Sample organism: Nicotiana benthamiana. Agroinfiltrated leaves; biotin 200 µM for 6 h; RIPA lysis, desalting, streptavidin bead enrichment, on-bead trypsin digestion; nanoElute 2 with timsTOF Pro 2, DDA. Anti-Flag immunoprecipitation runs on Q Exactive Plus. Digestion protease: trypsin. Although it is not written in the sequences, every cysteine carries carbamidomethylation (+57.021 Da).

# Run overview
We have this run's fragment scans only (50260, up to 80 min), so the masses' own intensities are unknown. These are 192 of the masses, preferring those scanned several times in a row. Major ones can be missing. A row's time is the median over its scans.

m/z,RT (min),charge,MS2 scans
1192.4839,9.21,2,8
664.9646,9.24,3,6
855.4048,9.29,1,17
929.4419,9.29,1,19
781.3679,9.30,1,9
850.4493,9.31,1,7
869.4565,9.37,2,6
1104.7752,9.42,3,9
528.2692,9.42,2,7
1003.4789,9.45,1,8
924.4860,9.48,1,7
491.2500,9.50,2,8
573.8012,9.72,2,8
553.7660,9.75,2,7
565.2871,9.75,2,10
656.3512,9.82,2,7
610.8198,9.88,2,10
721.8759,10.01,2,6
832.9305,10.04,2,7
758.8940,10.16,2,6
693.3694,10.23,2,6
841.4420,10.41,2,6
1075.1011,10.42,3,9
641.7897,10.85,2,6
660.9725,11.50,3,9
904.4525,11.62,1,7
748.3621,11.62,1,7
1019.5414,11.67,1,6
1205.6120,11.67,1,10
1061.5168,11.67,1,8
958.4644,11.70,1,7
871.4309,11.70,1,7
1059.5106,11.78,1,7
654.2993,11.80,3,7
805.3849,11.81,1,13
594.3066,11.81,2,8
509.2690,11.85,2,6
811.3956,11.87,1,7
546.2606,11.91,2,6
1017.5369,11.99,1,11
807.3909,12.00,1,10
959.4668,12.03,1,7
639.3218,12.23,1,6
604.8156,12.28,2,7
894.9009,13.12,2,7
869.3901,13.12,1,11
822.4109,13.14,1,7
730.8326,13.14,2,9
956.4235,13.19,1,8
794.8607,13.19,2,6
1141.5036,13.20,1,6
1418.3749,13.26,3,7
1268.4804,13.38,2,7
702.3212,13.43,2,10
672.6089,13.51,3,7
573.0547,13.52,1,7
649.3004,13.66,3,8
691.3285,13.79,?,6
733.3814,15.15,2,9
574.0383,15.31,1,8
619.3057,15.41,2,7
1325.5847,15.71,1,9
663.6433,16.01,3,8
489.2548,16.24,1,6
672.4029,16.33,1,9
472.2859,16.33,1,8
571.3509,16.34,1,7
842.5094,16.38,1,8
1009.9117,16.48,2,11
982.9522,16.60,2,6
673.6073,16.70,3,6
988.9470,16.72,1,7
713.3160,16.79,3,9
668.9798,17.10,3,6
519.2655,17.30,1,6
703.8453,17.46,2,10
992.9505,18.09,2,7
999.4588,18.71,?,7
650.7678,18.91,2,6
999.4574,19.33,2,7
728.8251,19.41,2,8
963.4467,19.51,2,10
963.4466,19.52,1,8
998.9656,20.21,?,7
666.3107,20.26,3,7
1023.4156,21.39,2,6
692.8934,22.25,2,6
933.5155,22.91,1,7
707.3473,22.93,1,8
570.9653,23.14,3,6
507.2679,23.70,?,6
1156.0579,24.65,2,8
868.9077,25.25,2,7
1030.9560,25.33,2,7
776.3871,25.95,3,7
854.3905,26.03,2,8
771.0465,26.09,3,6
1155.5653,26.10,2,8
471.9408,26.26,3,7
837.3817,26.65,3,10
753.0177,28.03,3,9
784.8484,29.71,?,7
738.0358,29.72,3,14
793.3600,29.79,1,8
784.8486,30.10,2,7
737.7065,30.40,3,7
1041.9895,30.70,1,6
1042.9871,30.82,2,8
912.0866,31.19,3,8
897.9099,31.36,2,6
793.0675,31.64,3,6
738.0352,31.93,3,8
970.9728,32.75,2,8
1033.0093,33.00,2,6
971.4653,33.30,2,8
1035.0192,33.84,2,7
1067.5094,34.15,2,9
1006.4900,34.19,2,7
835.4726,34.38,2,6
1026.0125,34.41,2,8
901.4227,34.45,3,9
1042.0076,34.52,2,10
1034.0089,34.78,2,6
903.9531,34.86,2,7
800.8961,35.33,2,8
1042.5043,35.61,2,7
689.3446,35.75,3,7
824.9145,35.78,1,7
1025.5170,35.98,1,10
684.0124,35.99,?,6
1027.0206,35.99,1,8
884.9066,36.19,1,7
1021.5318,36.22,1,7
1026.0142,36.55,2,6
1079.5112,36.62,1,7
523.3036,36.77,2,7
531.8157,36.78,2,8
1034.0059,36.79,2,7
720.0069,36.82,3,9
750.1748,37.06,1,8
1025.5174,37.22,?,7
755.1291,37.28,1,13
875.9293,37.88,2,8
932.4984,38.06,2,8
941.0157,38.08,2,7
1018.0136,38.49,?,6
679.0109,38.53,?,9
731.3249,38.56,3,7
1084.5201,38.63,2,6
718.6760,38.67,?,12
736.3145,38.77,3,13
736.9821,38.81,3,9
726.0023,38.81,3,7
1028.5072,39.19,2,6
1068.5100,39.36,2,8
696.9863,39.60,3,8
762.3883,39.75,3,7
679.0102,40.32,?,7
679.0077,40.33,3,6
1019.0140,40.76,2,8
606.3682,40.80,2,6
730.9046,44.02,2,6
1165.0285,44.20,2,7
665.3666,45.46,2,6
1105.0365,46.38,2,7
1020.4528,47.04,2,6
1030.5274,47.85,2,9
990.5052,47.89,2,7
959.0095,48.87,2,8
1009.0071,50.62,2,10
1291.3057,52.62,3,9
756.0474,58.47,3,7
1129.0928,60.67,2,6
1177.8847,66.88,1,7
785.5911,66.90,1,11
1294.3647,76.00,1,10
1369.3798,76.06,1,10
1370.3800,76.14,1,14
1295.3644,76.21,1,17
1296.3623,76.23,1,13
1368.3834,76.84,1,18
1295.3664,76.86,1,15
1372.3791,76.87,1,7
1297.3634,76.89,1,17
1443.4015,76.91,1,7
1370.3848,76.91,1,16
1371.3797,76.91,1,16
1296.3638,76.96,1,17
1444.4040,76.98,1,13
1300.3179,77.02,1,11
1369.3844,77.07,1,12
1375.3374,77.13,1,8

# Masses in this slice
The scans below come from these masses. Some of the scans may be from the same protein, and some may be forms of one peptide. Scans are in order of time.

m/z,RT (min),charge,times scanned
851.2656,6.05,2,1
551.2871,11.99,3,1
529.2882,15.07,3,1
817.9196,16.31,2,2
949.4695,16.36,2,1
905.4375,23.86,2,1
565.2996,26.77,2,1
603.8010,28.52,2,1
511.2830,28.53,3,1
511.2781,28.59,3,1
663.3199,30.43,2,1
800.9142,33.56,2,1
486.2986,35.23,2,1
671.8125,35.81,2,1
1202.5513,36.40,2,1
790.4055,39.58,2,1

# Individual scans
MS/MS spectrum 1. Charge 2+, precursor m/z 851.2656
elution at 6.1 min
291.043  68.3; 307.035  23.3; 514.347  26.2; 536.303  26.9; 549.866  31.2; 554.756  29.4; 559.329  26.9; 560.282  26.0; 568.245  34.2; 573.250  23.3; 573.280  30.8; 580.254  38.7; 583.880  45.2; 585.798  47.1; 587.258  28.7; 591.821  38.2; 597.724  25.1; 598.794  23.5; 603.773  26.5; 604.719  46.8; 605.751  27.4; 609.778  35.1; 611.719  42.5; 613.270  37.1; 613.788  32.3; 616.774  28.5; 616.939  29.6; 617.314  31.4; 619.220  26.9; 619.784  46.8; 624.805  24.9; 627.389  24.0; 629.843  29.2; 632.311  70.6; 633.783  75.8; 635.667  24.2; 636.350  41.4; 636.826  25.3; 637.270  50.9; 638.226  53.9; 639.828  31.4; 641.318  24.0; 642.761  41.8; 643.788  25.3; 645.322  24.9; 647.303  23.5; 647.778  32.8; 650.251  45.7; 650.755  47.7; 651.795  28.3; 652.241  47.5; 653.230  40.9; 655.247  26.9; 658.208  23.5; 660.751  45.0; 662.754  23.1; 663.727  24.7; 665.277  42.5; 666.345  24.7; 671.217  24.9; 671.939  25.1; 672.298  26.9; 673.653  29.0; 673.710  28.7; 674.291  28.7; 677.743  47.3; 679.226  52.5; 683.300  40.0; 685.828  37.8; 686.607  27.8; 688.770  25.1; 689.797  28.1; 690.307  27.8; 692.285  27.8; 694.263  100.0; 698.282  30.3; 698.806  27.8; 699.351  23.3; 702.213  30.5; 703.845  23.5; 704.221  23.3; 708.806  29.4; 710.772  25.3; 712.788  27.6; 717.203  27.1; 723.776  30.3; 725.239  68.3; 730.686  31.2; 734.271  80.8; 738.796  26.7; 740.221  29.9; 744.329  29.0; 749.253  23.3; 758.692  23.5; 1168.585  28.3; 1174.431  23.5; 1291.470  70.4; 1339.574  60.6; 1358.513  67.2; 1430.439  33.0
What each peak is: nothing assigned
Peptide: unassigned

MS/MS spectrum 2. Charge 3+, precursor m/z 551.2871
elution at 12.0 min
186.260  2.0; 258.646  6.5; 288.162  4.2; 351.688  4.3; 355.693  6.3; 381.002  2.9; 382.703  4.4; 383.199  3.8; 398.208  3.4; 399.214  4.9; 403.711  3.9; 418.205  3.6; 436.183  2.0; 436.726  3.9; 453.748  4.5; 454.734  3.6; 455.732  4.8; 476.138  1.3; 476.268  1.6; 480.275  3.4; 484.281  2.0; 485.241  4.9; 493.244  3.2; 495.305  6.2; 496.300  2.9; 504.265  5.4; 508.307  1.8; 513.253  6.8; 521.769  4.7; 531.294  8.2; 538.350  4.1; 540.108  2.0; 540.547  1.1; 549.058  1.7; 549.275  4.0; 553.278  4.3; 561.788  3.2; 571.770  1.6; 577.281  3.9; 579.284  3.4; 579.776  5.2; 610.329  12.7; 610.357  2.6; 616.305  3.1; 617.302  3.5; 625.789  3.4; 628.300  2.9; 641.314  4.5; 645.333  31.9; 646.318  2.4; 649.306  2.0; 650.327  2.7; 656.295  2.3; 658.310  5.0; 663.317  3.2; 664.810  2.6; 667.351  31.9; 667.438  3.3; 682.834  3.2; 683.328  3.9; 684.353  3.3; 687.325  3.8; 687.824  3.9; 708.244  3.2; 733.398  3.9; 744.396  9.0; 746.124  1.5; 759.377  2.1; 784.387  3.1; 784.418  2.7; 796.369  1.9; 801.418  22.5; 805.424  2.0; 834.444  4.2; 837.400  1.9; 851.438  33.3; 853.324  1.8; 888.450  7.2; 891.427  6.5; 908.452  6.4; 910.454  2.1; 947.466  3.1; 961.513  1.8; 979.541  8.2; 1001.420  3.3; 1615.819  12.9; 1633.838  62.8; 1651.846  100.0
What each peak is: {"y4+": 531.294, "y5+": 645.333, "y6+": 744.396, "y7+": 801.418, "y8+": 888.450, "y10++": 521.769, "y11++": 579.284, "y13++": 684.353, "b4+": 495.305, "b5+": 610.329, "b6+": 667.351, "b7++": 382.703, "b8+": 851.438, "b9+": 908.452, "b9++": 454.734, "b10++": 504.265, "b13++": 682.834, "y5-NH3+": 628.300, "y7-NH3+": 784.387, "y10-NH3++": 513.253, "b6-NH3+": 650.327, "b9-NH3+": 891.427, "b12-H2O++": 616.305, "precursor+": 1651.846}
Peptide: QRPIDGPSGVNQDLR (prob. 99%)

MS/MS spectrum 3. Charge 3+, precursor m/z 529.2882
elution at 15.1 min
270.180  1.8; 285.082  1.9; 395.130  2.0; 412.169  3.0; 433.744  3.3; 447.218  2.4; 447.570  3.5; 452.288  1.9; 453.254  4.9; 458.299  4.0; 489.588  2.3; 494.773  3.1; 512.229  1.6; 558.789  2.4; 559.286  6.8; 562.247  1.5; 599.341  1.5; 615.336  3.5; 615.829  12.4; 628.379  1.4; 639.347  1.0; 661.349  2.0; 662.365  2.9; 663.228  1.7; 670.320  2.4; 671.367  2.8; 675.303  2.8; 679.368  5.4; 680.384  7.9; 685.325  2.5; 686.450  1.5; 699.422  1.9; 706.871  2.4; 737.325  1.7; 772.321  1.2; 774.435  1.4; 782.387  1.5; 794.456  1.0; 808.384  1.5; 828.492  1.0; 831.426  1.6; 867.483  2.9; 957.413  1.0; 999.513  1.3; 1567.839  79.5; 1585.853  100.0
What each peak is: {"y7+": 831.426, "y9++": 558.789, "y10++": 615.336, "y11++": 679.368, "y11+++": 453.254, "b5+": 599.341, "b4-H2O+": 452.288, "b7-H2O++": 433.744, "precursor+": 1585.853}
Peptide: EVKLEREEEGVLR (prob. 85%)

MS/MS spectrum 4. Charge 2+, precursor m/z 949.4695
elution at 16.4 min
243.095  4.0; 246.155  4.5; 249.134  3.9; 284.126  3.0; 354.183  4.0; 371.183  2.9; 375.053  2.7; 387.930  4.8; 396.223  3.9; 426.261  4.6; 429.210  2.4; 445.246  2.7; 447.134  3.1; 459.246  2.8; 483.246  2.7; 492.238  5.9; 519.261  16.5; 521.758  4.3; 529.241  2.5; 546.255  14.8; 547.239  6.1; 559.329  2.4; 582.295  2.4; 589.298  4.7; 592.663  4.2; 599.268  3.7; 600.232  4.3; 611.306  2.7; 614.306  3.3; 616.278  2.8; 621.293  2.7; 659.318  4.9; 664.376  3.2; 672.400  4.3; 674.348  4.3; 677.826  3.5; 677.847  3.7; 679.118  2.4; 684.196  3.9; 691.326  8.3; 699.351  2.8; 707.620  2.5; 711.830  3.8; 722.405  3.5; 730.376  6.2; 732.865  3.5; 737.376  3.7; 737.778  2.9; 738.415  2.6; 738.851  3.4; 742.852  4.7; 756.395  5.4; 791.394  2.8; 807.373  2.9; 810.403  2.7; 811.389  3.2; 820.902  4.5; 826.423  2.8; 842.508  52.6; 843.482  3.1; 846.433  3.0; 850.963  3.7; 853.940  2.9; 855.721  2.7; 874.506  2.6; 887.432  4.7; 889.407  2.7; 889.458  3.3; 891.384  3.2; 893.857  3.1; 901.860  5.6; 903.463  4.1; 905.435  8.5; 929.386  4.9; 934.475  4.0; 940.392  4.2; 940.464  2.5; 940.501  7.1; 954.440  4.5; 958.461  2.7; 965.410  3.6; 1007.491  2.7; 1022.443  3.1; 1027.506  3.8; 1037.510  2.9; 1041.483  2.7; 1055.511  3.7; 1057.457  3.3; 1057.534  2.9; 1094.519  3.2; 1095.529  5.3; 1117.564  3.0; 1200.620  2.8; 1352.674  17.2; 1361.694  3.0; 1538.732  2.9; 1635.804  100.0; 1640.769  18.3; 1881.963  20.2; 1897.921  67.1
What each peak is: {"y7+": 730.376, "y9+": 958.461, "y10+": 1055.511, "y13+": 1352.674, "y15+": 1538.732, "y16+": 1635.804, "b5+": 546.255, "b7+": 756.395, "b9+": 940.464, "y10-H2O++": 519.261, "y14-NH3++": 732.865, "b10-NH3+": 1037.510, "precursor+": 1897.921, "internal PGE": 284.126}
Peptide: YVPGEPISPNNPNEGSVK (prob. 90%)

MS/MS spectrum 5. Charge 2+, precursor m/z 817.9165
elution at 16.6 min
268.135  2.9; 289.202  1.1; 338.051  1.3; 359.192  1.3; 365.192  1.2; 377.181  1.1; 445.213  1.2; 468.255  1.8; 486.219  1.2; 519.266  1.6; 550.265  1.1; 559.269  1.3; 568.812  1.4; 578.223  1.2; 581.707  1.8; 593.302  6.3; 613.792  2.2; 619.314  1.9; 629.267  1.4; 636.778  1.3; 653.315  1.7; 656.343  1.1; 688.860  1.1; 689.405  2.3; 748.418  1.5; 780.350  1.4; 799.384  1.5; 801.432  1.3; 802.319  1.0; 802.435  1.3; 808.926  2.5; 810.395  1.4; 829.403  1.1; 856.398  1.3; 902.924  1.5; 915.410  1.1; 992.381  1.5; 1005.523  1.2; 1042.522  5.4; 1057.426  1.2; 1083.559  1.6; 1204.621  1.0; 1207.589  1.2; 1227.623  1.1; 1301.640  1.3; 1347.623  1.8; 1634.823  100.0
What each peak is: {"y10+": 1042.522, "b3+": 365.192, "b5+": 593.302, "b13+": 1347.623, "precursor+": 1634.823}
Peptide: [Gln->pyro-Glu]-QRPIDGPSGVNQDLR (prob. 90%)

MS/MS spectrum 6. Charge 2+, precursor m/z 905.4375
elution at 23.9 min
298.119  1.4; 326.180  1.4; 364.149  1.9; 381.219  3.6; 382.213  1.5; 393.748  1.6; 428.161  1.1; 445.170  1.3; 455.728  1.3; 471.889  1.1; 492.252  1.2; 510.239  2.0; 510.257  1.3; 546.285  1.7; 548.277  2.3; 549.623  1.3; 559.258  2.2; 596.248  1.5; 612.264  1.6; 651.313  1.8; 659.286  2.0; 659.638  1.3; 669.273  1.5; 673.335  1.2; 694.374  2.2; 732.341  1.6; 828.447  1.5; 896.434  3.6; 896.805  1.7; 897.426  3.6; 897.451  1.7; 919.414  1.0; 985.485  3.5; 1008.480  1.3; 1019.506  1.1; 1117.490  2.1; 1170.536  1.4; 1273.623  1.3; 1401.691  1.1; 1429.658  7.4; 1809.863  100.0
What each peak is: {"y3+": 381.219, "y4+": 510.257, "y6+": 694.374, "b3+": 445.170, "b12+": 1429.658, "y4-H2O+": 492.252, "b2-H2O+": 298.119, "precursor-H2O++": 896.434, "precursor+": 1809.863}
Peptide: EWEITGREDAIEYAK (prob. 90%)

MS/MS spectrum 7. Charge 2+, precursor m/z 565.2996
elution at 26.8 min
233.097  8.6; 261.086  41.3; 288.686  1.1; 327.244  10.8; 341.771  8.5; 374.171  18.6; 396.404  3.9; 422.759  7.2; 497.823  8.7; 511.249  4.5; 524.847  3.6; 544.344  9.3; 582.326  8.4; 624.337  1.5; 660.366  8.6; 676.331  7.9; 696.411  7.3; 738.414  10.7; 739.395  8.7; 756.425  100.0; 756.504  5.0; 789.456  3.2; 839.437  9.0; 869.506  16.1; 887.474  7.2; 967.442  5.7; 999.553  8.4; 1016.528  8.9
What each peak is: {"y5+": 544.344, "y7+": 756.425, "y8+": 869.506, "b2+": 261.086, "b3+": 374.171, "y7-H2O+": 738.414, "y7-NH3+": 739.395, "a2+": 233.097, "internal PDGLQ": 511.249}
Peptide: MEIPDGLQVK (prob. 90%)

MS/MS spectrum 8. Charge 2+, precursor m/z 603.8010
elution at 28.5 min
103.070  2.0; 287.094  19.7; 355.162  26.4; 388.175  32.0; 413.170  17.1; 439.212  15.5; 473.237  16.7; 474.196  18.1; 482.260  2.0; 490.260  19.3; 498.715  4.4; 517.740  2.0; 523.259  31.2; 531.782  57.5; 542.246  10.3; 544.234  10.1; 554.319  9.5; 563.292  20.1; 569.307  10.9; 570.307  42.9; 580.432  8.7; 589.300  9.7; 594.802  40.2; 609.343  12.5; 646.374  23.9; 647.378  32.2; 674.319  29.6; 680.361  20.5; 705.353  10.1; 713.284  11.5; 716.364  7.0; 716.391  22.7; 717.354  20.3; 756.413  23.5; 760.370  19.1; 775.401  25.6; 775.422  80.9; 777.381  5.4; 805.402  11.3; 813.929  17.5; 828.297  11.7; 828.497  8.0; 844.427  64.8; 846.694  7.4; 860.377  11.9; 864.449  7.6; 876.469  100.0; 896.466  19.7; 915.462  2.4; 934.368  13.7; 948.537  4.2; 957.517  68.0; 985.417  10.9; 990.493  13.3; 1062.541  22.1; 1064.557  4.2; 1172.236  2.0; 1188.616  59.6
What each peak is: {"y6+": 646.374, "y7+": 775.422, "y8+": 876.469, "y9+": 1062.541, "y9++": 531.782, "b6+": 674.319, "b8+": 860.377, "y9-NH3++": 523.259, "precursor-H2O++": 594.802}
Peptide: GSWTELDALSK (prob. 98%)

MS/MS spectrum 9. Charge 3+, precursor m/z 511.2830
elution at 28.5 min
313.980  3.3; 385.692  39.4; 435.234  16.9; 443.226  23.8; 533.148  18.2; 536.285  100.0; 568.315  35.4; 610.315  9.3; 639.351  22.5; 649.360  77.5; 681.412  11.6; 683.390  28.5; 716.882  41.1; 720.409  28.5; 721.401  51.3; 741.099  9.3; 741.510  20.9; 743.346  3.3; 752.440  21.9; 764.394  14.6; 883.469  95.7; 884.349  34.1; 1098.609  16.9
What each peak is: {"y3+": 435.234, "y4+": 536.285, "y5+": 649.360, "y6+": 720.409, "y13++": 716.882, "b9+": 883.469}
Peptide: VKGPLGEMAITYPR (prob. 90%)

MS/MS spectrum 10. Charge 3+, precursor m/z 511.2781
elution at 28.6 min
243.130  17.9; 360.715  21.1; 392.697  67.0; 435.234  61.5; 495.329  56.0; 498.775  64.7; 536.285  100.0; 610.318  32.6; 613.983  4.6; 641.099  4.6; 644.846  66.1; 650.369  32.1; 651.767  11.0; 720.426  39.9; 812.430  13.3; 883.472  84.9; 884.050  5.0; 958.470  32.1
The same precursor as scan 9 and at about the same time. Recurring here: scan 9's b9+, y3+ and y4+.
What each peak is: {"y3+": 435.234, "y4+": 536.285, "b5+": 495.329, "b8+": 812.430, "b9+": 883.472, "b10++": 498.775}
Peptide: VKGPLGEMAITYPR (prob. 90%)

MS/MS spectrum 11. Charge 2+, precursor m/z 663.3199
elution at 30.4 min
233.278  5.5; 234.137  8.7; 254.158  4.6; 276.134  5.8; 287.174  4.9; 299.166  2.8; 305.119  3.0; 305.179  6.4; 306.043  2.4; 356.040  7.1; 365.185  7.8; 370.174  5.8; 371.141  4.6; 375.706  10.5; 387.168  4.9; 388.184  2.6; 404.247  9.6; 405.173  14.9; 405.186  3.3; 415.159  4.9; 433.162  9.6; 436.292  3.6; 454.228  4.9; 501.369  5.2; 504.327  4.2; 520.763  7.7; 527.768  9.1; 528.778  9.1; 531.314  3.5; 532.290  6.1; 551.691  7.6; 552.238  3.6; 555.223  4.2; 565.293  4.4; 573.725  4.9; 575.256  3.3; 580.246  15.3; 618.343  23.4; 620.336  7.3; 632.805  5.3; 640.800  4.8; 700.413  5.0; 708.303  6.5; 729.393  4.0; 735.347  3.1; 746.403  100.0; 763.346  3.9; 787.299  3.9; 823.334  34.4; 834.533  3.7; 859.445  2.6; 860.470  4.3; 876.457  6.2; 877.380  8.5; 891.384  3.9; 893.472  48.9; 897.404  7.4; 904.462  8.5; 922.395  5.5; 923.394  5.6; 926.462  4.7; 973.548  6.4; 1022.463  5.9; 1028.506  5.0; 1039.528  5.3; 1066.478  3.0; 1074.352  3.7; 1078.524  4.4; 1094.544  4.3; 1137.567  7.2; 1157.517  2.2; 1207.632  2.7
What each peak is: {"y3+": 305.179, "y4+": 404.247, "y6+": 618.343, "y7+": 746.403, "y8+": 893.472, "y9++": 528.778, "b5+": 580.246, "b6+": 708.303, "b7+": 823.334, "b8+": 922.395, "y3-H2O+": 287.174, "y8-NH3+": 876.457, "y9-NH3+": 1039.528, "b4-H2O+": 415.159, "internal FQ": 276.134, "b8+ M+1": 923.394}
Peptide: [Gln->pyro-Glu]-QGTYFQDVVASK (prob. 99%)

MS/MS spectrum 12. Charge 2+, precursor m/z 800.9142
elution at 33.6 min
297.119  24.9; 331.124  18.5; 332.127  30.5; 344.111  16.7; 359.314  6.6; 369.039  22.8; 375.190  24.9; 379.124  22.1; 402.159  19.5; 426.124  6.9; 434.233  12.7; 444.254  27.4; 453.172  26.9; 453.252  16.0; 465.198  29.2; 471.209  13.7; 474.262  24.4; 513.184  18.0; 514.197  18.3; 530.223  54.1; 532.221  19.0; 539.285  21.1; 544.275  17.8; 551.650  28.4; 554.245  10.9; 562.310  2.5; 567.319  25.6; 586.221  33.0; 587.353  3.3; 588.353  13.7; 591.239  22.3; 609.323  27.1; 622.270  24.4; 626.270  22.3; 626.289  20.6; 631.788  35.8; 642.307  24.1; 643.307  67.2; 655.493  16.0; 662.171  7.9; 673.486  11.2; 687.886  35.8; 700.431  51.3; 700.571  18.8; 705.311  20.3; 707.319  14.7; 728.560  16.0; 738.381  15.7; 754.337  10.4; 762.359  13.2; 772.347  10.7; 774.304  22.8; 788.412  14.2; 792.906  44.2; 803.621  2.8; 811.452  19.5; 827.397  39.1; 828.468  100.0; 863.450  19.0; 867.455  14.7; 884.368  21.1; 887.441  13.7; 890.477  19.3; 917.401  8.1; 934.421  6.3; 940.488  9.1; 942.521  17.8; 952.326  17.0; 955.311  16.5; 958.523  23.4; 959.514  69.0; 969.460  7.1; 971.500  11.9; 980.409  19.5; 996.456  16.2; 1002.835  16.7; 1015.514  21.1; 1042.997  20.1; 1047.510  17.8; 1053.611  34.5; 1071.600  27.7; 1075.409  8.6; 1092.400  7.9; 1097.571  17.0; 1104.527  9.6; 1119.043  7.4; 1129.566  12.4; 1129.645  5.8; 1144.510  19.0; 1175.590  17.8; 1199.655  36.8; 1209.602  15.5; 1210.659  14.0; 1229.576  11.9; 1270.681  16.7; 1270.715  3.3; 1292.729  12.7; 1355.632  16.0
What each peak is: {"y4+": 474.262, "y5+": 587.353, "y6+": 700.431, "y8+": 958.523, "y9+": 1071.600, "y10+": 1199.655, "y11+": 1270.715, "b3+": 331.124, "b4+": 402.159, "b5+": 530.223, "b6+": 643.307, "b7+": 772.347, "y7-H2O+": 811.452, "y9-H2O+": 1053.611, "b5-NH3+": 513.184, "b6-NH3+": 626.270, "b7-H2O+": 754.337, "b8-NH3+": 884.368, "b9-H2O+": 996.456, "b11-NH3+": 1209.602}
Peptide: SENAQLEELLVAER (prob. 99%)

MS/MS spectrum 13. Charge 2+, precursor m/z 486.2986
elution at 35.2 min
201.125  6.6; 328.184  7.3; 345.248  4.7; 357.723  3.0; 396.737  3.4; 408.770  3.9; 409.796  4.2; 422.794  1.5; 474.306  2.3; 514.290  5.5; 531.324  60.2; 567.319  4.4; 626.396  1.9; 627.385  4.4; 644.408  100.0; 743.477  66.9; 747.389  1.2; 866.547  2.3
What each peak is: {"y4+": 474.306, "y5+": 531.324, "y6+": 644.408, "y7+": 743.477, "b3+": 328.184, "y6-H2O+": 626.396, "y6-NH3+": 627.385, "a2+": 201.125}
Peptide: DLVLGSLVR (prob. 99%)

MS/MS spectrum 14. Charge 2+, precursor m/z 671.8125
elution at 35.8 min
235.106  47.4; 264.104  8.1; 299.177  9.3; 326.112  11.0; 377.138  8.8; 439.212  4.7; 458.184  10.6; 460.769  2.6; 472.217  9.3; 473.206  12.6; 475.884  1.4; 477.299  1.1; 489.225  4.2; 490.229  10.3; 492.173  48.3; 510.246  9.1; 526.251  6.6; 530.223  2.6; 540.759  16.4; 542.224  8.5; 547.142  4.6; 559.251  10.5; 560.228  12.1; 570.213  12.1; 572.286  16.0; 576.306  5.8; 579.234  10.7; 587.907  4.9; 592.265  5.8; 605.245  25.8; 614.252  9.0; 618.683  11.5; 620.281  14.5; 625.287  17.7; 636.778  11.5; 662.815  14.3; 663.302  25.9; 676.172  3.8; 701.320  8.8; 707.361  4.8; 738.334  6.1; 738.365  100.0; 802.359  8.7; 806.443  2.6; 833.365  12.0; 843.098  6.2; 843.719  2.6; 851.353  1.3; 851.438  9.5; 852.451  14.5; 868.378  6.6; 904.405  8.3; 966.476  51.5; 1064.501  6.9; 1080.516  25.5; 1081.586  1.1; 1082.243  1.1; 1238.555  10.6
What each peak is: {"y3+": 439.212, "y4+": 510.246, "y5+": 625.287, "y6+": 738.365, "y7+": 851.438, "y8+": 966.476, "y9+": 1080.516, "y9++": 540.759, "b4+": 492.173, "b5+": 605.245, "b7+": 833.365, "b8+": 904.405, "b6-NH3+": 701.320, "a2+": 235.106, "precursor-H2O++": 662.815, "precursor-NH3++": 663.302, "internal FNDI": 490.229}
Peptide: DFNDILDAYEK (prob. 99%)

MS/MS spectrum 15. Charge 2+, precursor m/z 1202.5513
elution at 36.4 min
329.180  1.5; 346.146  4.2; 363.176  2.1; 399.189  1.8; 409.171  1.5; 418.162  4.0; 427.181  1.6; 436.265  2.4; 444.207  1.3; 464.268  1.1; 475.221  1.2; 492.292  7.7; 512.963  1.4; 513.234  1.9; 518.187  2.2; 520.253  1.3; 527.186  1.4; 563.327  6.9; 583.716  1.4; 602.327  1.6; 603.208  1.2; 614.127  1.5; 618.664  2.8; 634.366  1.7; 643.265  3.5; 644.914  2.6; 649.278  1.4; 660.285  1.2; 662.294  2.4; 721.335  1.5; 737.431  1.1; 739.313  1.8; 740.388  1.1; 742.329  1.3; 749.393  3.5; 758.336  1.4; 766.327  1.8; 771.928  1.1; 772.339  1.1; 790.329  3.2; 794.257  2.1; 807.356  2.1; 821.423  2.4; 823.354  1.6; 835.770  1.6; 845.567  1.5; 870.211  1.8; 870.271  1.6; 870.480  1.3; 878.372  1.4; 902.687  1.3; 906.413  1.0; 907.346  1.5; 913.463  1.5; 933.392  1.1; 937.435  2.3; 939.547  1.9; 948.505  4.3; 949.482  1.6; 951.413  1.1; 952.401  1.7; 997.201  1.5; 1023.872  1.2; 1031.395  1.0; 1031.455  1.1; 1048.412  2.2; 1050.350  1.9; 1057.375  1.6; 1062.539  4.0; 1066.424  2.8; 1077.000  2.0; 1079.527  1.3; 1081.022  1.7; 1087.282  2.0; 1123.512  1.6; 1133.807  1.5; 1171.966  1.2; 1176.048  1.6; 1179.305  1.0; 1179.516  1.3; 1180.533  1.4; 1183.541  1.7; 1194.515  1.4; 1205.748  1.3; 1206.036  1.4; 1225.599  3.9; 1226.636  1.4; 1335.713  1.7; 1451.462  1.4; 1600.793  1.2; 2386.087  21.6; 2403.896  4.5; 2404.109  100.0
What each peak is: {"y4+": 492.292, "y5+": 563.327, "y6+": 634.366, "y7+": 749.393, "y9+": 948.505, "y10+": 1062.539, "y11+": 1225.599, "y17++": 937.435, "y20++": 1081.022, "b4+": 444.207, "b7+": 807.356, "b9+": 951.413, "b10+": 1066.424, "b11+": 1179.516, "b4-NH3+": 427.181, "b5-H2O+": 513.234, "b7-NH3+": 790.329, "b9-H2O+": 933.392, "b10-H2O+": 1048.412, "a3+": 329.180, "precursor+": 2404.109}
Peptide: QDISSFESGDIYNQADAAGFIR (prob. 98%)

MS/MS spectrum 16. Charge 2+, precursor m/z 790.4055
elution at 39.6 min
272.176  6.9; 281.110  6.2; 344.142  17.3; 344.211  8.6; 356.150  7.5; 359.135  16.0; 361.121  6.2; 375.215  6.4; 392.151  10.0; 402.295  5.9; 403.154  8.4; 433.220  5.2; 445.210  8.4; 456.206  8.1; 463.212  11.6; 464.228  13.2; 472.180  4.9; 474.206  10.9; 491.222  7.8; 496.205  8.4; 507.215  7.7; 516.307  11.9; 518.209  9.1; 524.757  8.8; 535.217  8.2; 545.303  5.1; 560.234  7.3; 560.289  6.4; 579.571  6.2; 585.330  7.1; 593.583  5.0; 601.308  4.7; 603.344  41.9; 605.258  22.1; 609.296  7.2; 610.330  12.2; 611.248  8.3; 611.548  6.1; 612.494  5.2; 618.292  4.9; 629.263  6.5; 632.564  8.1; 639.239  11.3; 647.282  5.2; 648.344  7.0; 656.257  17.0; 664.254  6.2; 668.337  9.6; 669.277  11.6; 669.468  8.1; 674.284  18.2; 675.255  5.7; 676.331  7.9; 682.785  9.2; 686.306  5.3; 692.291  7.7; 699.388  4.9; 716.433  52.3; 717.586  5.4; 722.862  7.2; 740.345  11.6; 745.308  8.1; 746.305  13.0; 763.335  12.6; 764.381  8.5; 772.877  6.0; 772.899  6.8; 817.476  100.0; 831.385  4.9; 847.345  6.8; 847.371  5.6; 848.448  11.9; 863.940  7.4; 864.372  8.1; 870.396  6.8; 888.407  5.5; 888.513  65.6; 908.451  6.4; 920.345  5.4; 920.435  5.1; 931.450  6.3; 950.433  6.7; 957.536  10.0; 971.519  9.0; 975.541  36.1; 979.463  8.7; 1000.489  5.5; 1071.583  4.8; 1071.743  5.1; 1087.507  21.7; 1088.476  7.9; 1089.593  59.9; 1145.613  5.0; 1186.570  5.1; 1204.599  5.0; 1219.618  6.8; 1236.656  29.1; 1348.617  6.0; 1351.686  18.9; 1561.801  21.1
What each peak is: {"y4+": 516.307, "y5+": 603.344, "y6+": 716.433, "y7+": 817.476, "y8+": 888.513, "y9+": 975.541, "y10+": 1089.593, "y10++": 545.303, "y11+": 1236.656, "y12+": 1351.686, "b3+": 344.142, "b4+": 491.222, "b5+": 605.258, "b6+": 692.291, "b7+": 763.335, "b8+": 864.372, "y5-H2O+": 585.330, "y9-H2O+": 957.536, "y10-H2O+": 1071.583, "y11-NH3+": 1219.618, "y11-NH3++": 610.330, "b6-H2O+": 674.284, "b6-NH3+": 675.255, "b7-H2O+": 745.308, "b7-NH3+": 746.305, "b8-NH3+": 847.345}
Peptide: EVDFNSATLSDIIR (prob. 99%)

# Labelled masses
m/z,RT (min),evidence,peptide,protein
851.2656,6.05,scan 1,not assigned,-
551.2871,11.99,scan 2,QRPIDGPSGVNQDLR,"Protein HIGH CHLOROPHYLL FLUORESCENCE PHENOTYPE 173, chloroplastic (A0A1S4AJS7)"
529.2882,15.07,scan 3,EVKLEREEEGVLR,Large ribosomal subunit protein uL6c (A0A1S3X1I5)
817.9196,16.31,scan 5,[Gln->pyro-Glu]-QRPIDGPSGVNQDLR,"Protein HIGH CHLOROPHYLL FLUORESCENCE PHENOTYPE 173, chloroplastic (A0A1S4AJS7)"
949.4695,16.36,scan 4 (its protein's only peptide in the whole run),YVPGEPISPNNPNEGSVK,Uncharacterized protein LOC104226576 (A0A1U7WI22) (rests on one peptide)
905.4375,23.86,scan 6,EWEITGREDAIEYAK,argininosuccinate synthase (A0A1U7W8P4)
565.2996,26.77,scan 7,MEIPDGLQVK,Large ribosomal subunit protein uL6c (A0A1S3X1I5)
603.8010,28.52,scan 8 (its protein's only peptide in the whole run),GSWTELDALSK,Lysosomal Pro-X carboxypeptidase (A0A1U7VQH9) (rests on one peptide)
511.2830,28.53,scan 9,VKGPLGEMAITYPR,Large ribosomal subunit protein uL6c (A0A1S3X1I5)
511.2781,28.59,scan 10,VKGPLGEMAITYPR,Large ribosomal subunit protein uL6c (A0A1S3X1I5)
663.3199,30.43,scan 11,[Gln->pyro-Glu]-QGTYFQDVVASK,"Protein HIGH CHLOROPHYLL FLUORESCENCE PHENOTYPE 173, chloroplastic (A0A1S4AJS7)"
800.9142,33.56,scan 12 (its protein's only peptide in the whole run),SENAQLEELLVAER,Golgin candidate 1 (A0A1U7VHP8) (rests on one peptide)
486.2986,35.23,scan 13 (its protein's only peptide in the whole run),DLVLGSLVR,Pentatricopeptide repeat-containing protein At3g59040 (A0A1U7UTT8) (rests on one peptide)
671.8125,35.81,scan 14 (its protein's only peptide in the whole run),DFNDILDAYEK,"Tryptophan--tRNA ligase, cytoplasmic-like isoform X1 (A0AC58UFA4) (rests on one peptide)"
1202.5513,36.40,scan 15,QDISSFESGDIYNQADAAGFIR,argininosuccinate synthase (A0A1U7W8P4)
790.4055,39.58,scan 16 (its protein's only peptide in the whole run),EVDFNSATLSDIIR,Protein DEK-like isoform X1 (A0A1U7YRN5) (rests on one peptide)

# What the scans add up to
- Scans 2, 5 and 11: 2 peptides of Protein HIGH CHLOROPHYLL FLUORESCENCE PHENOTYPE 173, chloroplastic (LOC107798218, A0A1S4AJS7, Nicotiana tabacum). These scans cover residues 306-317 and 443-457 of its 606 residues.
- Scans 3, 7, 9 and 10: 3 peptides of Large ribosomal subunit protein uL6c (LOC107760041, A0A1S3X1I5, Nicotiana tabacum). These scans cover residues 72-98 and 162-171 of its 227 residues.
- Scans 6 and 15: 2 peptides of argininosuccinate synthase (LOC104221286, A0A1U7W8P4, Nicotiana sylvestris). These scans cover residues 238-252 and 454-475 of its 491 residues.